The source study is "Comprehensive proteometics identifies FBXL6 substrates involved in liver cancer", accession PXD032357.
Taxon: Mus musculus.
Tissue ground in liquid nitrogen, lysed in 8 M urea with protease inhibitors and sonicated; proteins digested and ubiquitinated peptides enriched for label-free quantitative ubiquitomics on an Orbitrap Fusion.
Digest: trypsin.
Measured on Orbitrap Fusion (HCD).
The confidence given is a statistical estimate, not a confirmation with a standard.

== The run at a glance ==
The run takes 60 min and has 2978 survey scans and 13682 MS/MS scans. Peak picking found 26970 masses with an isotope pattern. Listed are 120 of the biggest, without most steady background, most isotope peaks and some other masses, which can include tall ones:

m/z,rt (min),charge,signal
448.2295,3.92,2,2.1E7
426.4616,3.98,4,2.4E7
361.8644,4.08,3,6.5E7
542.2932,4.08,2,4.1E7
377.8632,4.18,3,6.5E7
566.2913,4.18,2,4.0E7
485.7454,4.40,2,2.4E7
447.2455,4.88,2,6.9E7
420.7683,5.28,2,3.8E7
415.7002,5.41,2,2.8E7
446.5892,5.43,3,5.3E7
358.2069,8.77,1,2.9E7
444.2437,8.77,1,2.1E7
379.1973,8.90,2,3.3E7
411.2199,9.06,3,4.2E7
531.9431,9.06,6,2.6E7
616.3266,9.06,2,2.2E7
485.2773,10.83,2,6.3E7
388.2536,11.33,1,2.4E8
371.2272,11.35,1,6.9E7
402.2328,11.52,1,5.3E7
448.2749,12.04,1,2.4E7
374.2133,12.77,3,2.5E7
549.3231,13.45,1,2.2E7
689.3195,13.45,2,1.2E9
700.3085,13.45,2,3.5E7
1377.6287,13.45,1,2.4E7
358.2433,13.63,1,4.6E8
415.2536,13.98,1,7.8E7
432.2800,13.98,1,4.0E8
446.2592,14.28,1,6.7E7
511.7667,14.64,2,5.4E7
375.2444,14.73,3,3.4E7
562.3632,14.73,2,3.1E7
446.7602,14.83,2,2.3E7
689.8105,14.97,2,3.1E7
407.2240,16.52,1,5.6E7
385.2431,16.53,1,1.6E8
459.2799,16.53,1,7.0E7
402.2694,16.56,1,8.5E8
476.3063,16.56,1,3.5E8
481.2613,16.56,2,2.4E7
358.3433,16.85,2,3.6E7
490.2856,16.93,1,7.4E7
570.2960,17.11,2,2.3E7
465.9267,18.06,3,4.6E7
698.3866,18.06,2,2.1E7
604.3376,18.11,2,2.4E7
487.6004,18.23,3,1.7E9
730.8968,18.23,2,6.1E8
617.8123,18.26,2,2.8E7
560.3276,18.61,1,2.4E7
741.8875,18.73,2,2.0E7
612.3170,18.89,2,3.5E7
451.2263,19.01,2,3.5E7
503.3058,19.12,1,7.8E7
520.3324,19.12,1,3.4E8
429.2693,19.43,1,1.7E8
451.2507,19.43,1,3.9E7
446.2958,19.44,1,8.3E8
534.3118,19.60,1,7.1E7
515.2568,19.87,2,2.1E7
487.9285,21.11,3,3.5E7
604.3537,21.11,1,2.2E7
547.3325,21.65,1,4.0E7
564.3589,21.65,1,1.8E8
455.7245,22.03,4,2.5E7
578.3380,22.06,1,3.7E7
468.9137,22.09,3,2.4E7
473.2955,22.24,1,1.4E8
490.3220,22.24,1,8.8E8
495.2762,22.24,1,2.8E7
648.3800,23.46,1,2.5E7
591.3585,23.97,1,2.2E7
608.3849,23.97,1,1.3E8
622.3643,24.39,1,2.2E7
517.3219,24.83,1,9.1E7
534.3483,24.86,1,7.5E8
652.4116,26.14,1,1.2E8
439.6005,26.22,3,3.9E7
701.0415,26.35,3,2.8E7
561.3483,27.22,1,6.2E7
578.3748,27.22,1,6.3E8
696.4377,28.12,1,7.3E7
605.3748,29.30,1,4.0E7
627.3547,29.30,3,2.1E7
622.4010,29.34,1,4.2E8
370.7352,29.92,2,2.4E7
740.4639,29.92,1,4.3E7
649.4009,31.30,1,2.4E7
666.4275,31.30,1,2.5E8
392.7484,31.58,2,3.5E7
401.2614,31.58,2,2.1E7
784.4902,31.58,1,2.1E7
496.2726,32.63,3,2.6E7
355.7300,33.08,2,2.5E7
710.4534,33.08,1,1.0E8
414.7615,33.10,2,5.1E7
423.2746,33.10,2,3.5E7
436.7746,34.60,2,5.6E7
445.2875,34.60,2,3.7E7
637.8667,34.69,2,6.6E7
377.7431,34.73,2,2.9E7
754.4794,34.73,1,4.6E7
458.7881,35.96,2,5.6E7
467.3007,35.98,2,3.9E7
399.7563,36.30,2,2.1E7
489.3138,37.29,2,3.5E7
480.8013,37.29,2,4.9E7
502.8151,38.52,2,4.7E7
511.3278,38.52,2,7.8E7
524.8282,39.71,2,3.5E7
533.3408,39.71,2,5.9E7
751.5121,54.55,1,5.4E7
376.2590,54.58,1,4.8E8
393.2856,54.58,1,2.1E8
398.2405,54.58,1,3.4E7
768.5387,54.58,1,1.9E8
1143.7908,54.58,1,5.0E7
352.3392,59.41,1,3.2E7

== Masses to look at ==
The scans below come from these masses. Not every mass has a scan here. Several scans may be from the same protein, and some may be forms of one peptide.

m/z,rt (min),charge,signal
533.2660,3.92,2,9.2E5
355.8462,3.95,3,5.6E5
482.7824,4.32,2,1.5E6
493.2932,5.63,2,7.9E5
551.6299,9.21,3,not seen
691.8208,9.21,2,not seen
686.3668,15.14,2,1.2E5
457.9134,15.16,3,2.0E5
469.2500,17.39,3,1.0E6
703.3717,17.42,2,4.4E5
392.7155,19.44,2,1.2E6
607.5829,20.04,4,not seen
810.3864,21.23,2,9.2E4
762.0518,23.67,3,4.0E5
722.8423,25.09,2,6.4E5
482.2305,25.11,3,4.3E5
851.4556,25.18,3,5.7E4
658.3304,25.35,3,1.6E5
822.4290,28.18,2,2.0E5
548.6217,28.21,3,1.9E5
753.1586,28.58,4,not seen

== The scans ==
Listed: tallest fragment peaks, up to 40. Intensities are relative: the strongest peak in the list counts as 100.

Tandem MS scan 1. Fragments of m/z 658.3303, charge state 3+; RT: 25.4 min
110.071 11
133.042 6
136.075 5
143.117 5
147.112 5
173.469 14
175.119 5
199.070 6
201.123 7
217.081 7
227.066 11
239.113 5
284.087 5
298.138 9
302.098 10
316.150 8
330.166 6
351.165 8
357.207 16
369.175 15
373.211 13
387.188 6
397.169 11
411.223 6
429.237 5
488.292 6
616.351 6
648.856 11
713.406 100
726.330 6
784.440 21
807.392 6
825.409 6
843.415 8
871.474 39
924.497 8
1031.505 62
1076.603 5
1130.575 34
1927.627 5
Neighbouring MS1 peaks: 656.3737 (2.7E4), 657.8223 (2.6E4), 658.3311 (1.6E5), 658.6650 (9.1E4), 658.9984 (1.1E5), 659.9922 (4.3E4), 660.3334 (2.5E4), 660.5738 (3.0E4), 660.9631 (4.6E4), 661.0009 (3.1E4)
Fragment ions:
175.119: y1+ +R
488.292: y3+ +K(+114.04)A
616.351: y4+ +Q
713.406: y5+ +P
357.207: y5++
784.440: y6+ +A
871.474: y7+ +S
1031.505: y8+ +C(+57.02)
1130.575: y9+ +V
302.098: b3+ +EDG
843.415: b8+
227.066: b2-H2O+
284.087: b3-H2O+
397.169: b4-H2O+
726.330: b7-H2O+
217.081: a2+
201.123: TV internal
298.138: DTV-H2O internal
316.150: DTV internal
330.166: LDT internal
429.237: LDTV internal
133.042: C(cam) immonium
Top hit: EDGLLDTVVC(+57.02)SAPQK(+114.04)AR
ID confidence: very strong
Competing matches: n/a
From: 3'-5' exoribonuclease HELZ2 (Helz2, E9QAM5)

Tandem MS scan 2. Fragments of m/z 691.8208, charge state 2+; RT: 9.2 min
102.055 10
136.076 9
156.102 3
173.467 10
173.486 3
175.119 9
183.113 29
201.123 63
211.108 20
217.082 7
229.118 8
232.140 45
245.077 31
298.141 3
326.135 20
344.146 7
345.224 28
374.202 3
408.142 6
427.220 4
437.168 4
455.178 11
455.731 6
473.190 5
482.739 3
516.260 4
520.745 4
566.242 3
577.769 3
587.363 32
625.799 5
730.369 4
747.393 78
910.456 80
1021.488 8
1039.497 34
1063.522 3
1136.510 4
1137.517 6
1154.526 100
Fragment ions:
175.119: y1+ +R
232.140: y2+ +G
345.224: y3+ +I
587.363: y4+ +K(+114.04)
747.393: y5+ +C(+57.02)
374.202: y5++
910.456: y6+ +Y
455.731: y6++
1039.497: y7+ +E
1154.526: y8+ +D
577.769: y8++
229.118: b2+ +EV
344.146: b3+ +D
473.190: b4+ +E
730.369: y5-NH3+
1021.488: y7-H2O+
1136.510: y8-H2O+
211.108: b2-H2O+
326.135: b3-H2O+
455.178: b4-H2O+
102.055: a1+
201.123: a2+
217.082: DE-CO internal
245.077: DE internal
408.142: DEY internal
516.260: C(+57.02)K(+114.04)I internal
566.242: YC(+57.02)K(+114.04) internal
136.076: Y immonium
Top hit: EVDEYC(+57.02)K(+114.04)IGR
ID confidence: very strong
Competing matches: n/a
From: Sorbitol dehydrogenase (Sord, Q64442)

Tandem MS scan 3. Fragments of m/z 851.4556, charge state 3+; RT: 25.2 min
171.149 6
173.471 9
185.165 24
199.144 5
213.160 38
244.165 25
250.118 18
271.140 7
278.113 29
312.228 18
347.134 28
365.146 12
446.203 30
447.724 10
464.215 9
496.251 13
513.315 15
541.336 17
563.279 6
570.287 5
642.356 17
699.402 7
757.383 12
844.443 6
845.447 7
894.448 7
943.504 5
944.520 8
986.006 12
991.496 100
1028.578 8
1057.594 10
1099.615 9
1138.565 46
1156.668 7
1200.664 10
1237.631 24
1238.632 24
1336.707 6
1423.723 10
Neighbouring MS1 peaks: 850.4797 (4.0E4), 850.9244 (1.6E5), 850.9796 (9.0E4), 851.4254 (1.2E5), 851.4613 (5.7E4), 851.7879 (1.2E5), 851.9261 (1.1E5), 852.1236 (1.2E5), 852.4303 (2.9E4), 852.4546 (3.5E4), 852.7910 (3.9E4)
Fragment ions:
244.165: y2+ +PK
541.336: y5+ +PSI
699.402: y7+ +SA
1028.578: y9+ +SK(+114.04)
1099.615: y10+ +A
1200.664: y11+ +T
986.006: y18++
213.160: b2+ +VI
312.228: b3+ +V
185.165: a2+
845.447: prec-H2O+++
271.140: VGN internal
Top hit: VIVVGNPANTNC(+57.02)LTASK(+114.04)SAPSIPK
ID confidence: strong
Competing matches: n/a
From: Malate dehydrogenase, cytoplasmic (Mdh1, P14152)
Looks chimeric with: NYSVVFPHDEPLAGR [z=2] - b2+ 278.113, b3+ 365.146, b4+ 464.215, y5+ 513.315, y6+ 642.356, y7+ 757.383, y8+ 894.448, y9+ 991.496, y10+ 1138.565, y11+ 1237.631, y12+ 1336.707

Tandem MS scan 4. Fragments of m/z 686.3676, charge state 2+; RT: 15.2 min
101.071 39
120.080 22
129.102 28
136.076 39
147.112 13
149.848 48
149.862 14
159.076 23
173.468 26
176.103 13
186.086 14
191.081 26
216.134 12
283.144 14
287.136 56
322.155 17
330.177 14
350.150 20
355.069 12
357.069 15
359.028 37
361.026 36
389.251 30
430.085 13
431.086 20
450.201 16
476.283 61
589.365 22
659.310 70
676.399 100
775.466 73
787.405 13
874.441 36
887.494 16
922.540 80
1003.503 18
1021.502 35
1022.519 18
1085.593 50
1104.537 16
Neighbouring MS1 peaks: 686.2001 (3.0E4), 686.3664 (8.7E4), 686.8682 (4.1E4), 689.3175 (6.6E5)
Fragment ions:
147.112: y1+ +K
389.251: y2+ +K(+114.04)
476.283: y3+ +S
589.365: y4+ +I
676.399: y5+ +S
775.466: y6+ +V
922.540: y7+ +F
1085.593: y8+ +Y
159.076: b2+ +TG
287.136: b3+ +Q
450.201: b4+ +Y
129.102: y1-H2O+
186.086: GQ internal
330.177: SK(+114.04) internal
101.071: Q immonium
120.080: F immonium
136.076: Y immonium
Top hit: TGQYFVSISK(+114.04)K
ID confidence: very strong
Competing matches: n/a
From: N-acetyltransferase family 8 member 2 (Nat8f2, Q8CHQ9)

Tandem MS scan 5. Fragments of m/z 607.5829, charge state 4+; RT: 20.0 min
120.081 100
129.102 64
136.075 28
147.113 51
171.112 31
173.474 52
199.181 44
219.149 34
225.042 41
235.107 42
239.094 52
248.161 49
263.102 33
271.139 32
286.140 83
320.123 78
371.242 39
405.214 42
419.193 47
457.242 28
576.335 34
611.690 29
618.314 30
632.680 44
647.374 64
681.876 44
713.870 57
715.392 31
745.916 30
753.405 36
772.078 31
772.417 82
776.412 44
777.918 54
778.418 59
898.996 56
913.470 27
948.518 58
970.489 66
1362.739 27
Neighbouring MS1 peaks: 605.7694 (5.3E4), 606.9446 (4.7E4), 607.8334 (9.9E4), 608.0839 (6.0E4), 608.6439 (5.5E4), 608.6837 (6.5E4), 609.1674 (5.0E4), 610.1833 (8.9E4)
Fragment ions:
147.113: y1+ +K
248.161: y2+ +T
576.335: y6+
647.374: y7+ +A
776.412: y8+ +E
913.470: y9+ +H
457.242: y9++
970.489: y10+ +G
713.870: y14++
777.918: y15++ +K
898.996: y16++ +K(+114.04)
948.518: y17++ +V
632.680: y17+++
772.078: y21+++
171.112: b2+ +IG
286.140: b3+ +D
129.102: y1-H2O+
1362.739: y14-CH4SO+
681.876: y14-CH4SO++
745.916: y15-CH4SO++
235.107: DF-CO internal
263.102: DF internal
320.123: GDF internal
371.242: K(+114.04)K internal
419.193: GDFV internal
120.081: F immonium
772.417: y21+++ iso1
778.418: y15++ iso1
Top hit: IGDFVVK(+114.04)KPM(+15.99)VLGHEAAGTVTK
ID confidence: strong
Competing matches: IGDFVVKK(+114.04)PM(+15.99)VLGHEAAGTVTK - very weak
From: Sorbitol dehydrogenase (Sord, Q64442)

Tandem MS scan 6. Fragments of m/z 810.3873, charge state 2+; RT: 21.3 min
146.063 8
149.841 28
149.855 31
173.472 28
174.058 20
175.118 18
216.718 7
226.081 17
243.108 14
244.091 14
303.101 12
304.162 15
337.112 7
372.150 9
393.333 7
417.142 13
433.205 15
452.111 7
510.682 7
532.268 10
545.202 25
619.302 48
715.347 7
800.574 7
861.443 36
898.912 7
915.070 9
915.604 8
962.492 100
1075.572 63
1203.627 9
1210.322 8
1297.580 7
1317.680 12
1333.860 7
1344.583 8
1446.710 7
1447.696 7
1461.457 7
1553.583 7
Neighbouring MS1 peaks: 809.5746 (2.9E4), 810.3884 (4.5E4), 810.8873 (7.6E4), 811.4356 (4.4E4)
Fragment ions:
175.118: y1+ +R
304.162: y2+ +E
433.205: y3+ +E
532.268: y4+ +V
619.302: y5+ +S
861.443: y6+ +K(+114.04)
962.492: y7+ +T
1075.572: y8+ +L
1203.627: y9+ +Q
1317.680: y10+ +N
1446.710: y11+ +E
174.058: b1+ +(+42.01)-M
303.101: b2+ +E
417.142: b3+ +N
545.202: b4+ +Q
715.347: y11-NH3++
146.063: a1+
226.081: EN-H2O internal
243.108: NQ internal
244.091: EN internal
372.150: ENQ internal
Top hit: (+42.01)-MENQLTK(+114.04)SVEER
ID confidence: very strong
Competing matches: n/a
From: Peroxisomal carnitine O-octanoyltransferase (Crot, Q9DC50)

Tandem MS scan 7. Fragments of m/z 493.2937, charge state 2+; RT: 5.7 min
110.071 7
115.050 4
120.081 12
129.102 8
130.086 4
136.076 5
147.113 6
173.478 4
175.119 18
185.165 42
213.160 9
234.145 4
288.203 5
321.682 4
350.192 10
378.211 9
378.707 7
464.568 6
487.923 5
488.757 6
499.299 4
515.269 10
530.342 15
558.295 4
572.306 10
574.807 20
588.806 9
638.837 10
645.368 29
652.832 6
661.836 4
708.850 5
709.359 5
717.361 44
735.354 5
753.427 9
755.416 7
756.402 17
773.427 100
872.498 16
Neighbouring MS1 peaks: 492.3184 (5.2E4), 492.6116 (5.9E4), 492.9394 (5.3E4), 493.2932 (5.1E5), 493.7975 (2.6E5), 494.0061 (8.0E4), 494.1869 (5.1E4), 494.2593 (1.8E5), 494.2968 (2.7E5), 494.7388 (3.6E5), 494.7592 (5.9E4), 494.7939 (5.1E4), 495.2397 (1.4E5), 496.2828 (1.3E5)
Fragment ions:
175.119: y1+ +R
288.203: y2+ +I
530.342: y3+ +K(+114.04)
645.368: y4+ +D
773.427: y5+ +Q
872.498: y6+ +V
213.160: b2+ +LV
755.416: y5-H2O+
756.402: y5-NH3+
378.211: y5-H2O++
378.707: y5-NH3++
185.165: a2+
Top hit: LVQDK(+114.04)IR
ID confidence: very strong
Competing matches: n/a
From: E3 ubiquitin-protein ligase RNF213 (Rnf213, E9Q555)

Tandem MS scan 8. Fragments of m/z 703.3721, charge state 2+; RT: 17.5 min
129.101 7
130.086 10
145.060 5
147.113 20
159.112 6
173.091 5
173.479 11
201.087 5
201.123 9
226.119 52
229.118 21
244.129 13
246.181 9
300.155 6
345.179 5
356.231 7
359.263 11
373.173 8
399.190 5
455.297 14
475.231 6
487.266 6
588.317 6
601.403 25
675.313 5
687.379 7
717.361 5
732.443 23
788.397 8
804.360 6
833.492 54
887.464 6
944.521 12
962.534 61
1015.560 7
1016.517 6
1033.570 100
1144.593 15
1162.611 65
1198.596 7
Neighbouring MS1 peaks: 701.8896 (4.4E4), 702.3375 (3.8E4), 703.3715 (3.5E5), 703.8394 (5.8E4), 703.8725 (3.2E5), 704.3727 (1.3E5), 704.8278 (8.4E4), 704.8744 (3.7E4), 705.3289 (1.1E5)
Fragment ions:
147.113: y1+ +K
246.181: y2+ +V
359.263: y3+ +L
601.403: y4+ +K(+114.04)
732.443: y5+ +M
833.492: y6+ +T
962.534: y7+ +E
1033.570: y8+ +A
1162.611: y9+ +E
145.060: b2+ +GS
244.129: b3+ +V
373.173: b4+ +E
129.101: y1-H2O+
130.086: y1-NH3+
944.521: y7-H2O+
1015.560: y8-H2O+
1144.593: y9-H2O+
226.119: b3-H2O+
345.179: a4+
173.091: EA-CO internal
201.087: EA internal
201.123: VE-CO internal
229.118: VE internal
300.155: VEA internal
356.231: K(+114.04)L internal
455.297: K(+114.04)LV internal
475.231: TMK(+114.04) internal
487.266: MK(+114.04)L internal
588.317: TMK(+114.04)L internal
Top hit: GSVEAETMK(+114.04)LVK
ID confidence: very strong
Competing matches: n/a
From: E3 ubiquitin-protein ligase RNF213 (Rnf213, E9Q555)

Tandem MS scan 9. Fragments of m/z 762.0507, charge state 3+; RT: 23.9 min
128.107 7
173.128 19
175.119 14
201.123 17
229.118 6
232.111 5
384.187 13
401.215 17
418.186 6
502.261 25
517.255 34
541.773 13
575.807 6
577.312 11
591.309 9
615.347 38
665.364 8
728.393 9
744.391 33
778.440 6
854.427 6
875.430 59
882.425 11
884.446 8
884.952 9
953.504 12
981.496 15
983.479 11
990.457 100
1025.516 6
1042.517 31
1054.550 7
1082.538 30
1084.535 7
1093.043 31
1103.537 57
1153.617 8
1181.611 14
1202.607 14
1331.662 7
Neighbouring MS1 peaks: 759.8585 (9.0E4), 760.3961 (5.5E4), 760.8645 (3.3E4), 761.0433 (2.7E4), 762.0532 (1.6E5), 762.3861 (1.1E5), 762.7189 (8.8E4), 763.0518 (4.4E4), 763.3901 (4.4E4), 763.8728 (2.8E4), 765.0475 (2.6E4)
Fragment ions:
175.119: y1+ +R
401.215: y3+ +PE
502.261: y4+ +T
615.347: y5+ +L
744.391: y6+ +E
875.430: y7+ +M
990.457: y8+ +D
1103.537: y9+ +I
1202.607: y10+ +V
1331.662: y11+ +E
884.446: y14++ +PPK(+114.04)
1042.517: y16++ +C(+57.02)R
1093.043: y17++ +T
201.123: b2+ +VT
517.255: b4+ +C(+57.02)R
953.504: b7+ +PPK(+114.04)
1082.538: b8+ +E
541.773: b8++
1181.611: b9+ +V
591.309: b9++
384.187: y3-NH3+
1084.535: y17-NH3++
173.128: a2+
1054.550: a8+
1153.617: a9+
229.118: EV internal
418.186: TC(+57.02)R internal
665.364: PPK(+114.04)EV internal
884.952: y14++ iso1
Top hit: VTC(+57.02)RPPK(+114.04)EVIDMELTPER
ID confidence: very strong
Competing matches: n/a
From: E3 ubiquitin-protein ligase RNF213 (Rnf213, E9Q555)

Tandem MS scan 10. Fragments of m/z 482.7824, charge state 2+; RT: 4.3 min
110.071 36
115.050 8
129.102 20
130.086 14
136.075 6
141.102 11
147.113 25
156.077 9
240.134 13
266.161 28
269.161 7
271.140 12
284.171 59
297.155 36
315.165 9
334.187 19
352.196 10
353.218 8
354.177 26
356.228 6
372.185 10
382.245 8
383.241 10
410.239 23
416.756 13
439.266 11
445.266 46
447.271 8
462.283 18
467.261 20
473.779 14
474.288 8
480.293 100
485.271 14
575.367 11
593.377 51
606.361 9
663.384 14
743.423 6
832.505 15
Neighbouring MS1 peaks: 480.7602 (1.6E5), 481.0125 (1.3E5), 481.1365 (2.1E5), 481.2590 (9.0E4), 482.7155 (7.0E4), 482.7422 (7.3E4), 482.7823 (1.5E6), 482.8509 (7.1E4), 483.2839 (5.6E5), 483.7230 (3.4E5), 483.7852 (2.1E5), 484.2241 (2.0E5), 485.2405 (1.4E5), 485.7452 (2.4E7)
Fragment ions:
147.113: y1+ +K
284.171: y2+ +H
383.241: y3+ +V
480.293: y4+ +P
593.377: y5+ +L
372.185: b2+ +EK(+114.04)
485.271: b3+ +L
129.102: y1-H2O+
130.086: y1-NH3+
266.161: y2-H2O+
462.283: y4-H2O+
354.177: b2-H2O+
467.261: b3-H2O+
663.384: b5-H2O+
473.779: prec-H2O++
334.187: PVH internal
356.228: K(+114.04)L internal
447.271: LPVH internal
110.071: H immonium
Top hit: EK(+114.04)LPVHK
ID confidence: very strong
Competing matches: n/a
From: Peroxisomal carnitine O-octanoyltransferase (Crot, Q9DC50) (or a close relative)

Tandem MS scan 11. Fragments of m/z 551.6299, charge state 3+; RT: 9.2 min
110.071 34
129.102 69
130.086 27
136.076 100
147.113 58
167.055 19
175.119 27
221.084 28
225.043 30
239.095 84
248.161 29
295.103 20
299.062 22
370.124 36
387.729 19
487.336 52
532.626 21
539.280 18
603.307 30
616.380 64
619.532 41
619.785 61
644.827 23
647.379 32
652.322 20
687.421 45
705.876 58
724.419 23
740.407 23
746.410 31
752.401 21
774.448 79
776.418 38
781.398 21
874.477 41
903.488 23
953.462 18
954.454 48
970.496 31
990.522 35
Compared with scan 5, this peptide measures about 774.43 Da lighter. The peaks in common include scan 5's y1+, y2+, y7+, y8+ and y10+.
Fragment ions:
147.113: y1+ +K
248.161: y2+ +T
647.379: y7+
776.418: y8+ +E
970.496: y10+ +GH
705.876: y14++
740.407: b6+
539.280: b9++ +HEA
603.307: b11++ +AG
129.102: y1-H2O+
130.086: y1-NH3+
953.462: y10-NH3+
644.827: b12-H2O++
110.071: H immonium
Top hit: K(+114.04)PMVLGHEAAGTVTK
ID confidence: very strong
Competing matches: n/a
From: Sorbitol dehydrogenase (Sord, Q64442)

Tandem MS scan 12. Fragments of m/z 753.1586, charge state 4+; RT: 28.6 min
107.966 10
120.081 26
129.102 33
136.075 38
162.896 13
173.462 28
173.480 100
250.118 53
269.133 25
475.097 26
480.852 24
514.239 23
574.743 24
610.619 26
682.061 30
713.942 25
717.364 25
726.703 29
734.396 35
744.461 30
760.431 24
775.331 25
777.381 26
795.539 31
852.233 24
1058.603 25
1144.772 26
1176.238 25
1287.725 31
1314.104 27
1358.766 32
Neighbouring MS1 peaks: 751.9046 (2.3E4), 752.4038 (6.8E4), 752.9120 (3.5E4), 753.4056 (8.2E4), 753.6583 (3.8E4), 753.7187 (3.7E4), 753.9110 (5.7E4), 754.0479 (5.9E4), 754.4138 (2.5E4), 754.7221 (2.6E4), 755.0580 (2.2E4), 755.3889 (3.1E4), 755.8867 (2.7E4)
Fragment ions: no assignments
Top hit: no confident match

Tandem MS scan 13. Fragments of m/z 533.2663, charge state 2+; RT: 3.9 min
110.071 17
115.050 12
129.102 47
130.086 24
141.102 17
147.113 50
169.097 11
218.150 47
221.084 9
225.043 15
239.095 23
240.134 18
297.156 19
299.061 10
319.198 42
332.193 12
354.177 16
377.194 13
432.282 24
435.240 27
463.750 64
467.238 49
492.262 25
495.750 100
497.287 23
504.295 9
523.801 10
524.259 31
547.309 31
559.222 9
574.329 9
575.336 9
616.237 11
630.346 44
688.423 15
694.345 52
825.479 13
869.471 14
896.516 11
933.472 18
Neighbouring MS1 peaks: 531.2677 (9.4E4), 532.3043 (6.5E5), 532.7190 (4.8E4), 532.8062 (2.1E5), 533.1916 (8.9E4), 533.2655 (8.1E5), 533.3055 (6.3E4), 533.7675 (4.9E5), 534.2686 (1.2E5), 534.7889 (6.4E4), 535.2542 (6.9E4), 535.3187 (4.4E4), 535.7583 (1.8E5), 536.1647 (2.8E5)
Fragment ions:
147.113: y1+ +K
218.150: y2+ +A
319.198: y3+ +T
432.282: y4+ +L
547.309: y5+ +D
694.345: y6+ +M(+15.99)
129.102: y1-H2O+
130.086: y1-NH3+
630.346: y6-CH4SO+
354.177: b2-H2O+
616.237: b4-H2O+
524.259: prec-H2O++
Top hit: EK(+114.04)M(+15.99)DLTAK
ID confidence: very strong
Competing matches: n/a
From: Malate dehydrogenase, cytoplasmic (Mdh1, P14152)

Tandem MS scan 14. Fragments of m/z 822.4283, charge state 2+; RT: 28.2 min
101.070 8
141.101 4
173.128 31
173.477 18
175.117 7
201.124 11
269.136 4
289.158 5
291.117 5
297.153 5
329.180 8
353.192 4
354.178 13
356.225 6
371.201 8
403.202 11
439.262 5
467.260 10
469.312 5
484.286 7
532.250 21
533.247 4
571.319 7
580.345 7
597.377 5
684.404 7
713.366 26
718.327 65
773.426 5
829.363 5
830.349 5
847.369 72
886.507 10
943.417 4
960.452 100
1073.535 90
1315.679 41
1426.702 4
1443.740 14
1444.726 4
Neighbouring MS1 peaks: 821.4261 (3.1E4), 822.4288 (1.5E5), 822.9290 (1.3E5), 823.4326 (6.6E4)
Fragment ions:
175.117: y1+ +R
289.158: y2+ +N
403.202: y3+ +N
532.250: y4+ +E
718.327: y5+ +W
847.369: y6+ +E
960.452: y7+ +L
1073.535: y8+ +L
1315.679: y9+ +K(+114.04)
1443.740: y10+ +Q
201.124: b2+ +SI
329.180: b3+ +Q
571.319: b4+ +K(+114.04)
684.404: b5+ +L
829.363: y6-H2O+
830.349: y6-NH3+
943.417: y7-NH3+
1426.702: y10-NH3+
713.366: y10-H2O++
173.128: a2+
371.201: QK(+114.04) internal
469.312: K(+114.04)LL internal
484.286: IQK(+114.04) internal
101.070: Q immonium
Top hit: SIQK(+114.04)LLEWENNR
ID confidence: very strong
Competing matches: n/a
From: Cysteine-rich hydrophobic domain-containing protein 1 (Chic1, Q8CBW7)

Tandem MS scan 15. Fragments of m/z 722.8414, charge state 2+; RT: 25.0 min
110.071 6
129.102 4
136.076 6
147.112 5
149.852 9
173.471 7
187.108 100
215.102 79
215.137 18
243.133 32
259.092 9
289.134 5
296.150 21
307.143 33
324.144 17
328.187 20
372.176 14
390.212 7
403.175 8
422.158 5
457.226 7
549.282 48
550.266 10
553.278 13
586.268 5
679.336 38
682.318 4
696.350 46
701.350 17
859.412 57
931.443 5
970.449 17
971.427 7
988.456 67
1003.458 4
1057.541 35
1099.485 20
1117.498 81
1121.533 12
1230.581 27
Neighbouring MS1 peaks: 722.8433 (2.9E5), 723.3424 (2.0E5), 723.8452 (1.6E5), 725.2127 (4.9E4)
Fragment ions:
147.112: y1+ +K
307.143: y2+ +C(+57.02)
549.282: y3+ +K(+114.04)
696.350: y4+ +F
859.412: y5+ +Y
988.456: y6+ +E
1117.498: y7+ +E
1230.581: y8+ +I
215.102: b2+ +DV
328.187: b3+ +I
457.226: b4+ +E
586.268: b5+ +E
129.102: y1-H2O+
289.134: y2-H2O+
970.449: y6-H2O+
971.427: y6-NH3+
1099.485: y7-H2O+
187.108: a2+
215.137: IE-CO internal
243.133: IE internal
259.092: EE internal
372.176: IEE internal
390.212: FK(+114.04) internal
403.175: K(+114.04)C(+57.02) internal
422.158: EEY internal
553.278: YFK(+114.04) internal
682.318: EYFK(+114.04) internal
136.076: Y immonium
Top hit: DVIEEYFK(+114.04)C(+57.02)K
ID confidence: very strong
Competing matches: n/a
From: Small ribosomal subunit protein eS12 (Rps12, P63323)

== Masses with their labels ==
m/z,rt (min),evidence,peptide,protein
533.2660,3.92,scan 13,EK(+114.04)M(+15.99)DLTAK,Mdh1
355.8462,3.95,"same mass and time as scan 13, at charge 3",EK(+114.04)M(+15.99)DLTAK,Mdh1
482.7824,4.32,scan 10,EK(+114.04)LPVHK,Crot (or a close relative)
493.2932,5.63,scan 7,LVQDK(+114.04)IR,Rnf213
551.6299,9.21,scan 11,K(+114.04)PMVLGHEAAGTVTK,Sord
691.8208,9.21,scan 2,EVDEYC(+57.02)K(+114.04)IGR,Sord
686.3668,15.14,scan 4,TGQYFVSISK(+114.04)K,Nat8f2
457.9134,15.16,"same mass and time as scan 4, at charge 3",TGQYFVSISK(+114.04)K,Nat8f2
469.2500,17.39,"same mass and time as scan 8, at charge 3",GSVEAETMK(+114.04)LVK,Rnf213
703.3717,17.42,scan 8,GSVEAETMK(+114.04)LVK,Rnf213
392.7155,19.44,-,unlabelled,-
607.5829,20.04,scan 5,IGDFVVK(+114.04)KPM(+15.99)VLGHEAAGTVTK (site uncertain),Sord
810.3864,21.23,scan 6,(+42.01)-MENQLTK(+114.04)SVEER,Crot
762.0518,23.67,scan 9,VTC(+57.02)RPPK(+114.04)EVIDMELTPER,Rnf213
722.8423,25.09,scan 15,DVIEEYFK(+114.04)C(+57.02)K,Rps12
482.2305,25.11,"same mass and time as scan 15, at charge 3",DVIEEYFK(+114.04)C(+57.02)K,Rps12
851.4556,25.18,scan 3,VIVVGNPANTNC(+57.02)LTASK(+114.04)SAPSIPK,Mdh1
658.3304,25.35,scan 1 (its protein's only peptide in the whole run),EDGLLDTVVC(+57.02)SAPQK(+114.04)AR,Helz2 (rests on one peptide)
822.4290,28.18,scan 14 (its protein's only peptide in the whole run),SIQK(+114.04)LLEWENNR,Chic1 (rests on one peptide)
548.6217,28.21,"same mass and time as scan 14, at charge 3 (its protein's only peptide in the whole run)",SIQK(+114.04)LLEWENNR,Chic1 (rests on one peptide)
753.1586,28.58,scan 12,unlabelled,-

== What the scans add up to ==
- Scans 2, 5 and 11: 3 peptides of Sorbitol dehydrogenase (Sord, Q64442). These scans cover residues 57-78 and 101-110 of its 357 residues.
- Scans 3 and 13: 2 peptides of Malate dehydrogenase, cytoplasmic (Mdh1, P14152). These scans cover residues 126-149 and 311-318 of its 334 residues.
- Scans 6 and 10: 2 peptides of Peroxisomal carnitine O-octanoyltransferase (Crot, Q9DC50). These scans cover residues 1-12 and 142-148 of its 612 residues. 1 of the peptides could also come from a close relative.
- Scans 7, 8 and 9: 3 peptides of E3 ubiquitin-protein ligase RNF213 (Rnf213, E9Q555). These scans cover residues 2091-2108, 2400-2411 and 2884-2890 of its 5148 residues.